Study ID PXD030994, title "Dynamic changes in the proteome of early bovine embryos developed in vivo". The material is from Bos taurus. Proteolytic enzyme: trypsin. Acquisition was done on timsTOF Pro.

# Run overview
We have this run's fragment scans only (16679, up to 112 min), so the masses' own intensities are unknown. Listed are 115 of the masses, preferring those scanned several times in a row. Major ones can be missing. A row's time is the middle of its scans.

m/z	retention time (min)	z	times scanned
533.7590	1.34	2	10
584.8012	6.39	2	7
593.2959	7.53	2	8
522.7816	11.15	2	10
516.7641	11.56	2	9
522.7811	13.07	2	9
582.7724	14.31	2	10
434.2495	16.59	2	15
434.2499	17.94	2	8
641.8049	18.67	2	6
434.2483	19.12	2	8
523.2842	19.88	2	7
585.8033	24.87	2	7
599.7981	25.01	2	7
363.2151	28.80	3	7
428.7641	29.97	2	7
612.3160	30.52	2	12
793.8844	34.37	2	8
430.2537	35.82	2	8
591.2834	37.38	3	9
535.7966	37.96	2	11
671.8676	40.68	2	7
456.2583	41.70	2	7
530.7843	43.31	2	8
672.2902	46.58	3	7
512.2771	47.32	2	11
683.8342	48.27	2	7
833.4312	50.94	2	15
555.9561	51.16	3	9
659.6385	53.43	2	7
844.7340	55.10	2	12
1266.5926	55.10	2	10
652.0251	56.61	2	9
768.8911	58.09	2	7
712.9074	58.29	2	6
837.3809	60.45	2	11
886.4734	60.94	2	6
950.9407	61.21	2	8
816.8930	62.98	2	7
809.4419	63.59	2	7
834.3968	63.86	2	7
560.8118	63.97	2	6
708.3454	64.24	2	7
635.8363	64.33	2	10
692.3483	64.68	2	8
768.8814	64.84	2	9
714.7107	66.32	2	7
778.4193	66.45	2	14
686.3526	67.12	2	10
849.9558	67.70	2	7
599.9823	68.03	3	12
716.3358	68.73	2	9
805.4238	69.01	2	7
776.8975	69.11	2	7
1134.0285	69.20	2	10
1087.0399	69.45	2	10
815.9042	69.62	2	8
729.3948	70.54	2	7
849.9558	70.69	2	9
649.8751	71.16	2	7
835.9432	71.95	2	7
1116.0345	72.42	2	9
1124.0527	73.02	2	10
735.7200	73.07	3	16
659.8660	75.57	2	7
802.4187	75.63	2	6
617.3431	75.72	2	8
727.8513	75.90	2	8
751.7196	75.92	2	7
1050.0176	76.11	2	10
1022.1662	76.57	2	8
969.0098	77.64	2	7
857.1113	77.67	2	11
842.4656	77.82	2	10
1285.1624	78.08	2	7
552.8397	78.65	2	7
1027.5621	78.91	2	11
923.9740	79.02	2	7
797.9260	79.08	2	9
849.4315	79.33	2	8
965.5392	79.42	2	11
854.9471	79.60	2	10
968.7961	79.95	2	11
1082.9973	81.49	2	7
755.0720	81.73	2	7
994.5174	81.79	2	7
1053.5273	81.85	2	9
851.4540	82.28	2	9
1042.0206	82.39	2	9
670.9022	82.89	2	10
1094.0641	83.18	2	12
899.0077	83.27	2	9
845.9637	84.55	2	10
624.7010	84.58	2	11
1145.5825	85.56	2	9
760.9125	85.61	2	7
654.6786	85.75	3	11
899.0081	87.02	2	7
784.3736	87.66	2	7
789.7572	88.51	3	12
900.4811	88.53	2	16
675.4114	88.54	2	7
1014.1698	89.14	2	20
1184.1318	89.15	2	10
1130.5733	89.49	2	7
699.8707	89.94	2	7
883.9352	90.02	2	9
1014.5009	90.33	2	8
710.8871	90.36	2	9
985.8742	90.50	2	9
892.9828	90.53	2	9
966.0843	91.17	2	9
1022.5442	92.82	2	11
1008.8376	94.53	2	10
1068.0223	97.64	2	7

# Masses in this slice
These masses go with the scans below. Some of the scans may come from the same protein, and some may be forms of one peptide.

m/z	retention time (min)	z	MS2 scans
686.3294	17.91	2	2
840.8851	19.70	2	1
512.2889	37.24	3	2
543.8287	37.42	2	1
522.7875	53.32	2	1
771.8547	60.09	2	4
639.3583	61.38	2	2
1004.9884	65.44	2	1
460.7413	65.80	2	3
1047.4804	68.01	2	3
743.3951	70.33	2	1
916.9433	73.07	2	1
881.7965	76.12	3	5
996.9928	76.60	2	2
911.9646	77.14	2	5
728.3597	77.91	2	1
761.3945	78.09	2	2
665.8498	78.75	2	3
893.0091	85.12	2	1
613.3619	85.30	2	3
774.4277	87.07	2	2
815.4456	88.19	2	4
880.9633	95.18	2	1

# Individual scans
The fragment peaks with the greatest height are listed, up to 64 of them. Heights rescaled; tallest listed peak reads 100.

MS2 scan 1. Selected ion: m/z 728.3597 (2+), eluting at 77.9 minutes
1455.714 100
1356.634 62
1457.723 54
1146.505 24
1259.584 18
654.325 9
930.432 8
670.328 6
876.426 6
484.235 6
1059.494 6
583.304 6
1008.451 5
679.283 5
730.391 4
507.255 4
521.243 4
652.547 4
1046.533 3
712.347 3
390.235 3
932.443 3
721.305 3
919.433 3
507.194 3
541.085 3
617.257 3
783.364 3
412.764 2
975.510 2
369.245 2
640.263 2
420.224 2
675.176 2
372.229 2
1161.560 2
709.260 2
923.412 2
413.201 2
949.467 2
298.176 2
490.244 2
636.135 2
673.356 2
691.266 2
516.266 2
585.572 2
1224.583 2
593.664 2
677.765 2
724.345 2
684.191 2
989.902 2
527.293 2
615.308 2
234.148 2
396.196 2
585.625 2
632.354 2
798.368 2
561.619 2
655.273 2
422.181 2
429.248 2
Suggested sequence: VPLSEFEFSWSK
Est. probability: 0.99
Fragment assignments: [(234.15, "y2"), (420.22, "y3"), (507.26, "y4"), (654.33, "y5"), (783.36, "y6"), (930.43, "y7"), (1059.49, "y8"), (1146.51, "y9"), (1259.58, "y10"), (1356.63, "y11"), (673.36, "b6"), (949.47, "b8"), (521.24, "y8-H2O++"), (1455.71, "parent"), (298.18, "internal-PLS")]

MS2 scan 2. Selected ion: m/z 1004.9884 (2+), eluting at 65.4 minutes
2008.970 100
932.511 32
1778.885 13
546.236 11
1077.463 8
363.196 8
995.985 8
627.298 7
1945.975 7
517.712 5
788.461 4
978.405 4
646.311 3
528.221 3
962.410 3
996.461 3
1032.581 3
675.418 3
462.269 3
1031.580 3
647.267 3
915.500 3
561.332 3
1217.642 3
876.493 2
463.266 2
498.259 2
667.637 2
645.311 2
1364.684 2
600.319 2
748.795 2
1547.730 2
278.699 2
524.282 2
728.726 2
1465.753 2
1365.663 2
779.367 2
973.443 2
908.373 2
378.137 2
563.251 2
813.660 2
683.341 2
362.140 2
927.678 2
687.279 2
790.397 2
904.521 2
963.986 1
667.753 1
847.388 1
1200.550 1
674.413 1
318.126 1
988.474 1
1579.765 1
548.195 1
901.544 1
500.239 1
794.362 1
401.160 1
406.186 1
Suggested sequence: TESIDVM(ox)DAVGSNIVVSTR
Est. probability: 0.99
Fragment assignments: [(363.20, "y3"), (462.27, "y4"), (561.33, "y5"), (674.41, "y6"), (788.46, "y7"), (932.51, "y9"), (1031.58, "y10"), (1217.64, "y12"), (1364.68, "y13"), (1778.89, "y17"), (318.13, "b3"), (546.24, "b5"), (645.31, "b6"), (978.41, "b9"), (1077.46, "b10"), (1547.73, "b15"), (915.50, "y9-NH3"), (600.32, "y12-H2O++"), (528.22, "b5-H2O"), (627.30, "b6-H2O"), (995.99, "parent-H2O++"), (996.46, "parent-NH3++"), (2008.97, "parent"), (1032.58, "y10 isotope")]

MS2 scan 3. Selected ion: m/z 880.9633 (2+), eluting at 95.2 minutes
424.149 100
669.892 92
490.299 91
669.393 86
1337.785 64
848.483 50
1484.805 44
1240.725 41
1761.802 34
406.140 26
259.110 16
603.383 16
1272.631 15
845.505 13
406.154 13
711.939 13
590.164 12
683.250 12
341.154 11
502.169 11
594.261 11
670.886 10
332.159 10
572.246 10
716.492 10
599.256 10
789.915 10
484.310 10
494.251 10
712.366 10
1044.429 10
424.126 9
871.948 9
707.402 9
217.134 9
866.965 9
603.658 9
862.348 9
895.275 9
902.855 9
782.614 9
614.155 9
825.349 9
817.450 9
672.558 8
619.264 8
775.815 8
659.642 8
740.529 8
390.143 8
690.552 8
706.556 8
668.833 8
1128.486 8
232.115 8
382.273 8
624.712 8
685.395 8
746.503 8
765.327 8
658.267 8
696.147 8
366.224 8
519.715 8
Suggested sequence: EFM(ox)PPGLQELIPFVK
Est. probability: 0.90
Fragment assignments: [(490.30, "y4"), (603.38, "y5"), (845.51, "y7"), (1240.73, "y11"), (1337.79, "y12"), (669.39, "y12++"), (1484.81, "y13"), (424.15, "b3"), (259.11, "b2-H2O"), (406.14, "b3-H2O"), (871.95, "parent-H2O++"), (669.89, "y12++ isotope")]

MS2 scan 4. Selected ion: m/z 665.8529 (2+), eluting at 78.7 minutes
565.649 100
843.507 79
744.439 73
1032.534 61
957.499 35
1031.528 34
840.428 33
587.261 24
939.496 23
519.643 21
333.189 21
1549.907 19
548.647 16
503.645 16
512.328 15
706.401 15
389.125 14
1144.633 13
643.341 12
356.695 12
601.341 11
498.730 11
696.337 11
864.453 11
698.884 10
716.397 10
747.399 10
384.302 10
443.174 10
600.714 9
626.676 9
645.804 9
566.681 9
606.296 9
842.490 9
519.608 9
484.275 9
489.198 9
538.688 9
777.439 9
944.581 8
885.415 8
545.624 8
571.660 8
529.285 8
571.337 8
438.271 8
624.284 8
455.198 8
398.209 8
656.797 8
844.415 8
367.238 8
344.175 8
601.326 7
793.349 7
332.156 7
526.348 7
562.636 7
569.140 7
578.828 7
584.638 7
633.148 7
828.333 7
Suggested sequence: DASDVVINAIWK
Est. probability: 0.99
Fragment assignments: [(333.19, "y2"), (744.44, "y6"), (843.51, "y7"), (1144.63, "y10"), (389.13, "b4"), (587.26, "b6"), (885.42, "b9")]
Probably mixed in: IPNIYAIGDVVAGPM(ox)LAHK (3+), giving b5 601.33, y8 840.43, y9 939.50, b9 957.50

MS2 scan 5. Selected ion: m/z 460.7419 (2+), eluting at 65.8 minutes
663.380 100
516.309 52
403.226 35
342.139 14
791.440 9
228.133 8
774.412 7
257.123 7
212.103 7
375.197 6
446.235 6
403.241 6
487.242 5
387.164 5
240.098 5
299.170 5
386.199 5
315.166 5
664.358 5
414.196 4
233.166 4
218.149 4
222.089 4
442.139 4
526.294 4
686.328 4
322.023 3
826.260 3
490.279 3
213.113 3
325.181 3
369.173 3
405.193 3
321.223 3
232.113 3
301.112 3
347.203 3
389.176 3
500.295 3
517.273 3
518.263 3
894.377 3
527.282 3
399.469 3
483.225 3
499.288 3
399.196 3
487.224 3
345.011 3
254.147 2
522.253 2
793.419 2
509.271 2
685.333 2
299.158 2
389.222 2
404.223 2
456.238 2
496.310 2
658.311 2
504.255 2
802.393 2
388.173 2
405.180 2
Suggested sequence: EQFLQQK
Est. probability: 0.95
Fragment assignments: [(403.23, "y3"), (516.31, "y4"), (663.38, "y5"), (791.44, "y6"), (405.18, "b3"), (518.26, "b4"), (386.20, "y3-NH3"), (499.29, "y4-NH3"), (774.41, "y6-NH3"), (240.10, "b2-H2O"), (387.16, "b3-H2O"), (257.12, "internal-QQ"), (517.27, "internal-QFLQ")]

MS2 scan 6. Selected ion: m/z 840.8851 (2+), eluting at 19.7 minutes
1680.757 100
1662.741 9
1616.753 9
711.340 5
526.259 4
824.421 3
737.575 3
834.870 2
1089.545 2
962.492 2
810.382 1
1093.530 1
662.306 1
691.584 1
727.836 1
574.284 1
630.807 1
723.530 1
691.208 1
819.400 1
Suggested sequence: EVESM(ox)GAHLNAYSTR
Est. probability: 0.90
Fragment assignments: [(526.26, "y4"), (711.34, "y6"), (824.42, "y7"), (1089.55, "y10"), (662.31, "y12++"), (1680.76, "parent")]

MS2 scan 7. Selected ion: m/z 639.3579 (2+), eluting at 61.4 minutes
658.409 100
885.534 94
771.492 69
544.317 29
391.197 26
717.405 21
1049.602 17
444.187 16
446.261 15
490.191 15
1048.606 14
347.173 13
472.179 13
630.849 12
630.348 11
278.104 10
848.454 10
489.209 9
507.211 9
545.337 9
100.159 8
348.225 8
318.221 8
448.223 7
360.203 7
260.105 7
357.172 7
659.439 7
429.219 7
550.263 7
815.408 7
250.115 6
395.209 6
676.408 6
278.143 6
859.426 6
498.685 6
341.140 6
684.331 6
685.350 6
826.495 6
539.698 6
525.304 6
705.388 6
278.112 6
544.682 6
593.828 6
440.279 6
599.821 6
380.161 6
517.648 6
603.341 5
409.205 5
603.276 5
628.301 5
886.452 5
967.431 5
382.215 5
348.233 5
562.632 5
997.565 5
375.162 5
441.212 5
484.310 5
Suggested sequence: GATYNIIVEAVK
Est. probability: 0.99
Fragment assignments: [(446.26, "y4"), (545.34, "y5"), (658.41, "y6"), (771.49, "y7"), (885.53, "y8"), (1048.61, "y9"), (507.21, "b5"), (375.16, "b4-H2O"), (489.21, "b5-H2O"), (490.19, "b5-NH3"), (603.28, "b6-NH3"), (630.35, "parent-H2O++"), (630.85, "parent-NH3++"), (250.12, "internal-YN-CO"), (278.11, "internal-YN"), (391.20, "internal-YNI"), (1049.60, "y9 isotope")]

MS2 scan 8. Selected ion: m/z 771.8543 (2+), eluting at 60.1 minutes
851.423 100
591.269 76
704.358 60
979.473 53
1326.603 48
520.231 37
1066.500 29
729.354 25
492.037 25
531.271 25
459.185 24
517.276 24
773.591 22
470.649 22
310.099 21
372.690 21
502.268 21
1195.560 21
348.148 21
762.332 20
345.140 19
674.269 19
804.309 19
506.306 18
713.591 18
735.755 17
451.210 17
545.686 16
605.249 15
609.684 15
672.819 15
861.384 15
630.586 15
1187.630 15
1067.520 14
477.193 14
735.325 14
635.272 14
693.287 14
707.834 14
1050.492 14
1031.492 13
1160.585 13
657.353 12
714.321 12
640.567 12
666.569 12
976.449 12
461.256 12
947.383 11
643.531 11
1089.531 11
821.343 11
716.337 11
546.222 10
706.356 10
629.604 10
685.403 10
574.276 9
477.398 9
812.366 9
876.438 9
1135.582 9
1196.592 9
Suggested sequence: EAFESQFLADTER
Est. probability: 0.99
Fragment assignments: [(520.23, "y4"), (591.27, "y5"), (704.36, "y6"), (851.42, "y7"), (979.47, "y8"), (1066.50, "y9"), (1195.56, "y10"), (348.15, "b3"), (477.19, "b4"), (459.19, "b4-H2O"), (546.22, "b5-H2O"), (674.27, "b6-H2O"), (821.34, "b7-H2O"), (345.14, "internal-ESQ")]

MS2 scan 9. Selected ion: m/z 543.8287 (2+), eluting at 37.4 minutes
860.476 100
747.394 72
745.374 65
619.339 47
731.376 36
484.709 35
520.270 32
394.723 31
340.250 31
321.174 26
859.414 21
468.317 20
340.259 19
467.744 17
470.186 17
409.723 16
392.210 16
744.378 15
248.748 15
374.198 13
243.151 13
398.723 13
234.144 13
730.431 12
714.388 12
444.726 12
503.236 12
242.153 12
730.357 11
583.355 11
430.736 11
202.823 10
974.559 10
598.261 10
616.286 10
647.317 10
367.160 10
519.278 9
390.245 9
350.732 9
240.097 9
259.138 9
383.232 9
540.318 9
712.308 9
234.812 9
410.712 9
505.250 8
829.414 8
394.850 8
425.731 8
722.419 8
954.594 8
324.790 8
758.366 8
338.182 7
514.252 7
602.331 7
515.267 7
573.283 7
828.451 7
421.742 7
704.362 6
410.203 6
Suggested sequence: LLLQVQASSK
Est. probability: 0.99
Fragment assignments: [(234.14, "y2"), (321.17, "y3"), (392.21, "y4"), (520.27, "y5"), (619.34, "y6"), (747.39, "y7"), (374.20, "y7++"), (860.48, "y8"), (430.74, "y8++"), (340.26, "b3"), (468.32, "b4"), (503.24, "y5-NH3"), (730.36, "y7-NH3"), (421.74, "y8-H2O++")]

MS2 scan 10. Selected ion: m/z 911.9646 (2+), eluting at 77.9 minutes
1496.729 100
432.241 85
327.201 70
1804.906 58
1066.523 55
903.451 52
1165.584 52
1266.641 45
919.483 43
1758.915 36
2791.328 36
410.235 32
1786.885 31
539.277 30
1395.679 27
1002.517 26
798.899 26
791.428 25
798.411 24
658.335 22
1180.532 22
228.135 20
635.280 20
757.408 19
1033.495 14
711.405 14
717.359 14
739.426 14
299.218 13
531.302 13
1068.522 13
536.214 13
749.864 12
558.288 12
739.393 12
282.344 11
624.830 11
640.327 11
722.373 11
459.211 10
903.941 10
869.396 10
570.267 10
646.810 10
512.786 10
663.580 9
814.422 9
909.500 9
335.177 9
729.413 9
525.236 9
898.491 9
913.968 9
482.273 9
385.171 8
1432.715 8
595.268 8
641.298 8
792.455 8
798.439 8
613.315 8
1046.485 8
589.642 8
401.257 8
Suggested sequence: NLVTETVM(ox)QM(ox)LVDVAK
Est. probability: 0.99
Fragment assignments: [(432.24, "y4"), (791.43, "y7"), (919.48, "y8"), (1066.52, "y9"), (1165.58, "y10"), (1266.64, "y11"), (1395.68, "y12"), (1496.73, "y13"), (798.41, "y14++"), (228.14, "b2"), (327.20, "b3"), (658.34, "b6"), (757.41, "b7"), (624.83, "y11-H2O++"), (410.24, "b4-H2O"), (539.28, "b5-H2O"), (640.33, "b6-H2O"), (739.39, "b7-H2O"), (729.41, "a7"), (903.45, "parent-NH3++")]

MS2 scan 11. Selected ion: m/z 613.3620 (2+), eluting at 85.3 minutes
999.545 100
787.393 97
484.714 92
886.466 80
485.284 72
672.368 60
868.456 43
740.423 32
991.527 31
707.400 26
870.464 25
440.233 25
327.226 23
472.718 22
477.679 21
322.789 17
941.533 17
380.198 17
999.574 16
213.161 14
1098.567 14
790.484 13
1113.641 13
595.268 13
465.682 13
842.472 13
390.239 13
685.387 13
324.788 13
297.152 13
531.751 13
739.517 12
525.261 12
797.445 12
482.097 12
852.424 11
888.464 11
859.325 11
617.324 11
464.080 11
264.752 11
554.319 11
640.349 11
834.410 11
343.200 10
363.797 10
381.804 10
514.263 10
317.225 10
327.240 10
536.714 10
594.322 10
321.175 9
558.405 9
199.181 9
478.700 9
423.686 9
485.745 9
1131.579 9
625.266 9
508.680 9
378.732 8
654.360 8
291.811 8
Suggested sequence: LLLVDWPELK
Est. probability: 0.99
Fragment assignments: [(672.37, "y5"), (787.39, "y6"), (886.47, "y7"), (999.55, "y8"), (740.42, "b6"), (654.36, "y5-H2O"), (868.46, "y7-H2O"), (199.18, "a2"), (514.26, "internal-LVDW")]

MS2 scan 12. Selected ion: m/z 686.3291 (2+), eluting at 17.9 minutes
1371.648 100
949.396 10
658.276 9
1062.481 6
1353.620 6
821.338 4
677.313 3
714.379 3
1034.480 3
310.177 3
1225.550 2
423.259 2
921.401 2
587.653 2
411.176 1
Suggested sequence: RQEEDYQLYK
Est. probability: 0.99
Fragment assignments: [(310.18, "y2"), (423.26, "y3"), (714.38, "y5"), (658.28, "b5"), (821.34, "b6"), (411.18, "b6++"), (949.40, "b7"), (1062.48, "b8"), (1225.55, "b9"), (921.40, "a7"), (1034.48, "a8"), (1371.65, "parent")]

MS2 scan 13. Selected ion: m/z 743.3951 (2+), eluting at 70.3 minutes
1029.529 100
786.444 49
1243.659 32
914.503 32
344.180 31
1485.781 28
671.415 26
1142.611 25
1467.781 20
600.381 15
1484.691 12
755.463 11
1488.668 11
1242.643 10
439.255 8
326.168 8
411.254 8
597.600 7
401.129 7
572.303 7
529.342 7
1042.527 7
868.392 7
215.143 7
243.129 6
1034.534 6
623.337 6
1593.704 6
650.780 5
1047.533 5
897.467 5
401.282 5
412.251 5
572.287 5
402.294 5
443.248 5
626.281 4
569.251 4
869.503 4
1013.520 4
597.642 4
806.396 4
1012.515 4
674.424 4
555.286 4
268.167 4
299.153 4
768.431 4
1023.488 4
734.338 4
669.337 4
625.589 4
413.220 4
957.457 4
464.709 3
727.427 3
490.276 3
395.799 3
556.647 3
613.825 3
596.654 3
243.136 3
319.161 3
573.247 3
Suggested sequence: LETLDQDAAQLLR
Est. probability: 0.99
Fragment assignments: [(401.28, "y3"), (529.34, "y4"), (600.38, "y5"), (671.42, "y6"), (786.44, "y7"), (914.50, "y8"), (1029.53, "y9"), (1142.61, "y10"), (1243.66, "y11"), (243.14, "b2"), (344.18, "b3"), (572.29, "b5"), (957.46, "b9"), (768.43, "y7-H2O"), (897.47, "y8-NH3"), (613.83, "y11-NH3++"), (326.17, "b3-H2O"), (439.26, "b4-H2O"), (868.39, "b8-H2O"), (1485.78, "parent")]

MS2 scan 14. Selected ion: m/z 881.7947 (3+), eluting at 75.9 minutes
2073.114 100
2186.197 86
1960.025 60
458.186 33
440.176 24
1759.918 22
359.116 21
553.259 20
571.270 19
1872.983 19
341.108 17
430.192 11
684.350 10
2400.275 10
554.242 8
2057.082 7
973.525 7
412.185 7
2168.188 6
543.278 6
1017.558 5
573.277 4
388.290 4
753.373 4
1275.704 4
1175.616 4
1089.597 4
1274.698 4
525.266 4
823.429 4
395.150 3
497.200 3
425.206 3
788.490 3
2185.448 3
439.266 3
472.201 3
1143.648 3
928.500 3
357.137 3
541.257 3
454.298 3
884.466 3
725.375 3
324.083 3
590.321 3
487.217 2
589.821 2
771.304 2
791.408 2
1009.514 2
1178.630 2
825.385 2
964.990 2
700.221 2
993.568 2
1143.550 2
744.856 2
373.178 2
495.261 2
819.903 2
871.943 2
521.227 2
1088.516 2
Suggested sequence: ENDVIISINGQSVVSANDVSDVIKK
Est. probability: 0.99
Fragment assignments: [(388.29, "y3"), (788.49, "y7"), (1017.56, "y9"), (1175.62, "y11"), (1274.70, "y12"), (823.43, "y16++"), (1759.92, "y17"), (1872.98, "y18"), (1960.03, "y19"), (2073.11, "y20"), (2186.20, "y21"), (2400.28, "y23"), (359.12, "b3"), (458.19, "b4"), (571.27, "b5"), (684.35, "b6"), (884.47, "b8"), (871.94, "y17-NH3++"), (928.50, "y18-NH3++"), (2168.19, "y21-H2O"), (341.11, "b3-H2O"), (440.18, "b4-H2O"), (553.26, "b5-H2O"), (554.24, "b5-NH3"), (753.37, "b7-H2O"), (430.19, "a4"), (543.28, "a5"), (1275.70, "y12 isotope")]

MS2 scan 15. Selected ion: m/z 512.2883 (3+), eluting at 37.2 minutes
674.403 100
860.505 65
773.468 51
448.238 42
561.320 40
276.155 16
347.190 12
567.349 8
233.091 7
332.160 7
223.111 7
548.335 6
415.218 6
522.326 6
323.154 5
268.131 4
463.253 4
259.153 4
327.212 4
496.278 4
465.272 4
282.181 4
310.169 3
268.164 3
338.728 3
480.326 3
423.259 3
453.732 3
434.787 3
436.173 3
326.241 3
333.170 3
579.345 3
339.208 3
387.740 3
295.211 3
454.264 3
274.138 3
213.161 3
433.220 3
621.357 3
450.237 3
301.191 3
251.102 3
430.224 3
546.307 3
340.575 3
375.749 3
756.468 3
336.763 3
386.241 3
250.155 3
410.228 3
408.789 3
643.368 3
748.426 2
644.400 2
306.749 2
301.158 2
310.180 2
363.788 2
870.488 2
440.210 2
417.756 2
Suggested sequence: unassigned

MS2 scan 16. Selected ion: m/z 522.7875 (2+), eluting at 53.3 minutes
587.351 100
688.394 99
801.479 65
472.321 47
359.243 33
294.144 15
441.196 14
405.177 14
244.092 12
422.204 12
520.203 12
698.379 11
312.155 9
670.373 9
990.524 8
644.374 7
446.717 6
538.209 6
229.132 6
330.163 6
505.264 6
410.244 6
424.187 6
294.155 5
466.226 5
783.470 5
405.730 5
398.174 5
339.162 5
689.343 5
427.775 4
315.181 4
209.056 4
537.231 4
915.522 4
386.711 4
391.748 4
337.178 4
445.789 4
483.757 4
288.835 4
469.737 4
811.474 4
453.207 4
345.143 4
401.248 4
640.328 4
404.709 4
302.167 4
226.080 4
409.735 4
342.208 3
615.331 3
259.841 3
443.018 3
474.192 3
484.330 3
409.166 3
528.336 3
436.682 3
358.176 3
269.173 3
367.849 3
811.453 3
Suggested sequence: ENLTDIIAR
Est. probability: 0.99
Fragment assignments: [(359.24, "y3"), (472.32, "y4"), (587.35, "y5"), (688.39, "y6"), (801.48, "y7"), (401.25, "y7++"), (915.52, "y8"), (244.09, "b2"), (229.13, "y2-NH3"), (342.21, "y3-NH3"), (783.47, "y7-H2O"), (226.08, "b2-H2O"), (339.16, "b3-H2O"), (441.20, "b4-NH3"), (312.16, "internal-LTD-H2O"), (330.16, "internal-LTD")]

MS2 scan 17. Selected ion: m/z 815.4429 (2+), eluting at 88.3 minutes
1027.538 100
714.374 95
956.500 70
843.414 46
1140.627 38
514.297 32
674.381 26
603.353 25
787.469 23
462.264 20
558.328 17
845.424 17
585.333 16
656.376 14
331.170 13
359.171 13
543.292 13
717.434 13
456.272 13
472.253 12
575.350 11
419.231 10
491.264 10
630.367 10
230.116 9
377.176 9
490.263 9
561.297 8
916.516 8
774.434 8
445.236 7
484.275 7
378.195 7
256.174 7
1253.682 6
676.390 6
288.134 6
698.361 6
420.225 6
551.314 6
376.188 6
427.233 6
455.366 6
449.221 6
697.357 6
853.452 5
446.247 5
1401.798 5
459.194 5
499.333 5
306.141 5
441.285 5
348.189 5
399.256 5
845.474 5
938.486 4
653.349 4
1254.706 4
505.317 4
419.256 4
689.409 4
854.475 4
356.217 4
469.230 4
Suggested sequence: AASFLLALEPELEAR
Est. probability: 0.99
Fragment assignments: [(714.37, "y6"), (843.41, "y7"), (956.50, "y8"), (1027.54, "y9"), (1140.63, "y10"), (230.12, "b3"), (377.18, "b4"), (490.26, "b5"), (603.35, "b6"), (674.38, "b7"), (787.47, "b8"), (916.52, "b9"), (697.36, "y6-NH3"), (938.49, "y8-H2O"), (359.17, "b4-H2O"), (472.25, "b5-H2O"), (585.33, "b6-H2O"), (656.38, "b7-H2O"), (575.35, "a6"), (288.13, "internal-ASF-H2O"), (306.14, "internal-ASF"), (348.19, "internal-SFL"), (419.23, "internal-ASFL"), (469.23, "internal-LEPE")]

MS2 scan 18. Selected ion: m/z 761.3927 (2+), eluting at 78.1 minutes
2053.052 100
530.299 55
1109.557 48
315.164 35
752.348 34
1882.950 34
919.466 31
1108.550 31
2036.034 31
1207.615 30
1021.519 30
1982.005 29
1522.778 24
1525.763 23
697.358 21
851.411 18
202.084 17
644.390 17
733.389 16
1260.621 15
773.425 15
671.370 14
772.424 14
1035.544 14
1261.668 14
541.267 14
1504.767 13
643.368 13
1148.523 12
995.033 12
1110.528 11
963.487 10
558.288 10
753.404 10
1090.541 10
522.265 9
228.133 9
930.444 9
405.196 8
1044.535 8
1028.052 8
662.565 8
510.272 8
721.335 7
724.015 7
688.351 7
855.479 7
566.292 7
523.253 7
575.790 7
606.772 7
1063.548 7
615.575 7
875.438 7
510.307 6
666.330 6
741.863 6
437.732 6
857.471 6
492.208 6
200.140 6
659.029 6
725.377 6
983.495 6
Suggested sequence: SNLVSGLVM(ox)SIEEK
Est. probability: 0.99
Fragment assignments: [(405.20, "y3"), (752.35, "y6"), (851.41, "y7"), (1021.52, "y9"), (1108.55, "y10"), (1207.62, "y11"), (202.08, "b2"), (315.16, "b3"), (558.29, "b6"), (671.37, "b7"), (688.35, "y6-CH4SO"), (1090.54, "y10-H2O"), (541.27, "b6-NH3"), (753.40, "b8-NH3")]

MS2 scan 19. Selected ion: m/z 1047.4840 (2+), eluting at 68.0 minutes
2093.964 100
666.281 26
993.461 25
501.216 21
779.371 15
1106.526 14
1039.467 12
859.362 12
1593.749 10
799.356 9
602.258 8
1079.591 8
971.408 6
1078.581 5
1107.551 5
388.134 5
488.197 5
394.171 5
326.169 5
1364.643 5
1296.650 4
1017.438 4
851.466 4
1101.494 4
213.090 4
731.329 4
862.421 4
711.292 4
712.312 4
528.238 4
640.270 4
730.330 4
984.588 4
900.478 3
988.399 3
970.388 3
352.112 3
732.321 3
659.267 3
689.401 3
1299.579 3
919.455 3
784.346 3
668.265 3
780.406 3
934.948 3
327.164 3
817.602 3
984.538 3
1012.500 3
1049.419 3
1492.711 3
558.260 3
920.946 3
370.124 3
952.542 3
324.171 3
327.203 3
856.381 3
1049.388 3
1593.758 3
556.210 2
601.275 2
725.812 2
Suggested sequence: EEEITQEEIDVLSNAC(cam)SK
Est. probability: 0.99
Fragment assignments: [(394.17, "y3"), (666.28, "y6"), (779.37, "y7"), (993.46, "y9"), (1364.64, "y12"), (1492.71, "y13"), (1593.75, "y14"), (388.13, "b3"), (501.22, "b4"), (602.26, "b5"), (730.33, "b6"), (859.36, "b7"), (988.40, "b8"), (1101.49, "b9"), (370.12, "b3-H2O"), (712.31, "b6-H2O"), (970.39, "b8-H2O"), (488.20, "internal-TQEE")]
Probably mixed in: NINADEAAAM(ox)GAVYQAAALSK (2+), giving b5 528.24, b8 799.36, y11 1078.58, y13 1296.65

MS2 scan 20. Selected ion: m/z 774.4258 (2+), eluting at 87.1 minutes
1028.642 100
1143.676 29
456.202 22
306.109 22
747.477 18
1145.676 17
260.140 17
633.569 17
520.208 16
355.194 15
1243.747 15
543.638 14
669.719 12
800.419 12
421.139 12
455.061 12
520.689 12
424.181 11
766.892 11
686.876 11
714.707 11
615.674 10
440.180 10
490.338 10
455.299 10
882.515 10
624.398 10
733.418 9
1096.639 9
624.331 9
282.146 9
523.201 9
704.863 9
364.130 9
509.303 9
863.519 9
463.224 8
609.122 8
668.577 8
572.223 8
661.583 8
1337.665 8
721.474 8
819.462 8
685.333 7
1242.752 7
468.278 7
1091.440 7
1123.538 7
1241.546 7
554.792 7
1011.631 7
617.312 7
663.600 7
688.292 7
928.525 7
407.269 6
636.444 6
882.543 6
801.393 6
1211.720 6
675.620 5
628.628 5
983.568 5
Suggested sequence: SAM(ox)VDPAINLLFLK
Est. probability: 0.90
Fragment assignments: [(407.27, "y3"), (747.48, "y6"), (1028.64, "y9"), (1143.68, "y10"), (1242.75, "y11"), (306.11, "b3"), (520.21, "b5"), (688.29, "b7"), (801.39, "b8"), (1011.63, "y9-NH3"), (686.88, "y12-NH3++")]

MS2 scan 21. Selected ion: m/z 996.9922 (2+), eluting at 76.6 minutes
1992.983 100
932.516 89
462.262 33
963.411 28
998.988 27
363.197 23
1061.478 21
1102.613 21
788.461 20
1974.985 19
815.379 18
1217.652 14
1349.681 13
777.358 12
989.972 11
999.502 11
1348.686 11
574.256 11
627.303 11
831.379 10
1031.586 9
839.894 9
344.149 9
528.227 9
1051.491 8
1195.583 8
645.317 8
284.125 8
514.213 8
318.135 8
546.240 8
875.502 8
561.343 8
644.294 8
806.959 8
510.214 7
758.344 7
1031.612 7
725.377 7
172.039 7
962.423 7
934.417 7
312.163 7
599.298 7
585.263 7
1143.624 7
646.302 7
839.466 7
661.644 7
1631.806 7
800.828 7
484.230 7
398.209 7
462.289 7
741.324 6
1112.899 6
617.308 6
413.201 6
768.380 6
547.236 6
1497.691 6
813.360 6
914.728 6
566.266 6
Relative to scan 2, the neutral mass is about 15.99 Da lighter. The peaks in common include that scan's b6, y3, y4, y5, y7, y9, y10 and y12. Moved by the same mass: scan 2's b9 to 962.42, b10 to 1061.48, y13 to 1348.69.
Suggested sequence: TESIDVMDAVGSNIVVSTR
Est. probability: 0.99
Fragment assignments: [(363.20, "y3"), (462.26, "y4"), (561.34, "y5"), (788.46, "y7"), (875.50, "y8"), (932.52, "y9"), (1031.59, "y10"), (1102.61, "y11"), (1217.65, "y12"), (1348.69, "y13"), (318.14, "b3"), (546.24, "b5"), (645.32, "b6"), (962.42, "b9"), (1061.48, "b10"), (413.20, "b4-H2O"), (528.23, "b5-H2O"), (627.30, "b6-H2O"), (758.34, "b7-H2O"), (934.42, "a9"), (1992.98, "parent"), (1349.68, "y13 isotope")]

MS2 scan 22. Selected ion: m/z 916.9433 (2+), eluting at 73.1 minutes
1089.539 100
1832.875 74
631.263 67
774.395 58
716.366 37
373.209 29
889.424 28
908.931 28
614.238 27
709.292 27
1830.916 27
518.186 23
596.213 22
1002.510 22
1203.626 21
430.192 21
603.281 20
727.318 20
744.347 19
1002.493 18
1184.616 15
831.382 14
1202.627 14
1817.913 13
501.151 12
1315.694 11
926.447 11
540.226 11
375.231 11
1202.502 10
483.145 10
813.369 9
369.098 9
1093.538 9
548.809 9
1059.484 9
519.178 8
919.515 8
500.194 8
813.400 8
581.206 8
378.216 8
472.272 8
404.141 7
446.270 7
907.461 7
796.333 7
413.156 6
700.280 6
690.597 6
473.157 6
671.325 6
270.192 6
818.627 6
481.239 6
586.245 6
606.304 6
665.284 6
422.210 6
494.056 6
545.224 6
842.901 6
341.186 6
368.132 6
Suggested sequence: NSDSNLLSLDGLDNEVK
Est. probability: 0.99
Fragment assignments: [(375.23, "y3"), (774.40, "y7"), (889.42, "y8"), (1002.51, "y9"), (1089.54, "y10"), (1202.63, "y11"), (1315.69, "y12"), (404.14, "b4"), (518.19, "b5"), (631.26, "b6"), (744.35, "b7"), (831.38, "b8"), (1059.48, "b10"), (1184.62, "y11-H2O"), (501.15, "b5-NH3"), (614.24, "b6-NH3"), (727.32, "b7-NH3"), (813.37, "b8-H2O"), (926.45, "b9-H2O"), (1832.88, "parent"), (430.19, "internal-DSNL")]

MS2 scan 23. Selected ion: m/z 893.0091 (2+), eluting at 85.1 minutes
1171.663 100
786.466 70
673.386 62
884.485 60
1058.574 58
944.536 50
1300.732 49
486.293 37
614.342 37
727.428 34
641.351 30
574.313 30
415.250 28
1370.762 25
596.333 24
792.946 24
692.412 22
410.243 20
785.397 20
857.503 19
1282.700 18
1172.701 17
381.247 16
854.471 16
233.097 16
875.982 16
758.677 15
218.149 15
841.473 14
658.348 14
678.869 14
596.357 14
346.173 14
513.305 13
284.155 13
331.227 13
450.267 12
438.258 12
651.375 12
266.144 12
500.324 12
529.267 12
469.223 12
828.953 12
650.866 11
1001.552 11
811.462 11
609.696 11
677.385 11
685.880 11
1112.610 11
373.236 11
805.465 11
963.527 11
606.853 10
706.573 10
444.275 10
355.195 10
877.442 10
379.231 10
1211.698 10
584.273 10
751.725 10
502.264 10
Suggested sequence: ISTLAQLNSALVQDLAK
Est. probability: 0.99
Fragment assignments: [(218.15, "y2"), (331.23, "y3"), (574.31, "y5"), (673.39, "y6"), (786.47, "y7"), (857.50, "y8"), (944.54, "y9"), (1058.57, "y10"), (1171.66, "y11"), (1370.76, "y13"), (685.88, "y13++"), (792.95, "y15++"), (415.25, "b4"), (486.29, "b5"), (614.34, "b6"), (727.43, "b7"), (841.47, "b8"), (1112.61, "b11"), (1211.70, "b12"), (1282.70, "y12-NH3"), (641.35, "y12-H2O++"), (284.16, "b3-H2O"), (596.33, "b6-H2O"), (884.49, "parent-NH3++")]

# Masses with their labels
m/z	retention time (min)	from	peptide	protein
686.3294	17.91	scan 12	RQEEDYQLYK	RARRES1
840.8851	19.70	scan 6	EVESM(ox)GAHLNAYSTR	UQCRC1
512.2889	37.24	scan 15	unassigned	-
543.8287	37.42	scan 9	LLLQVQASSK	SLC25A31
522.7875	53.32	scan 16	ENLTDIIAR	TMEM126A
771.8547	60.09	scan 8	EAFESQFLADTER	Cullin-1 (A0AAA9TP30)
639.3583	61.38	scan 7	GATYNIIVEAVK	FN1
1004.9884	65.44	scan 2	TESIDVM(ox)DAVGSNIVVSTR	NDUFS1
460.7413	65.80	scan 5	EQFLQQK	GOLGA3
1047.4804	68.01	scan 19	EEEITQEEIDVLSNAC(cam)SK	LETM1
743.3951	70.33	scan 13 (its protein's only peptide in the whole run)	LETLDQDAAQLLR	CHST12 (rests on one peptide)
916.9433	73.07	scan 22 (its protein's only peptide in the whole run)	NSDSNLLSLDGLDNEVK	TRAPPC8 (rests on one peptide)
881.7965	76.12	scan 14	ENDVIISINGQSVVSANDVSDVIKK	HTRA1
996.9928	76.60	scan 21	TESIDVMDAVGSNIVVSTR	NDUFS1
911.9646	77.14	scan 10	NLVTETVM(ox)QM(ox)LVDVAK	GPI
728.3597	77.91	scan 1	VPLSEFEFSWSK	DDX18
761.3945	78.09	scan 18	SNLVSGLVM(ox)SIEEK	PCYOX1
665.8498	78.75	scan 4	DASDVVINAIWK	RIF1
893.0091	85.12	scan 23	ISTLAQLNSALVQDLAK	CCNB1
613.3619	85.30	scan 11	LLLVDWPELK	SMCHD1
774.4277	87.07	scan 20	SAM(ox)VDPAINLLFLK	WTAP
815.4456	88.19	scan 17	AASFLLALEPELEAR	RPN1
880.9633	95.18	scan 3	EFM(ox)PPGLQELIPFVK	SARS1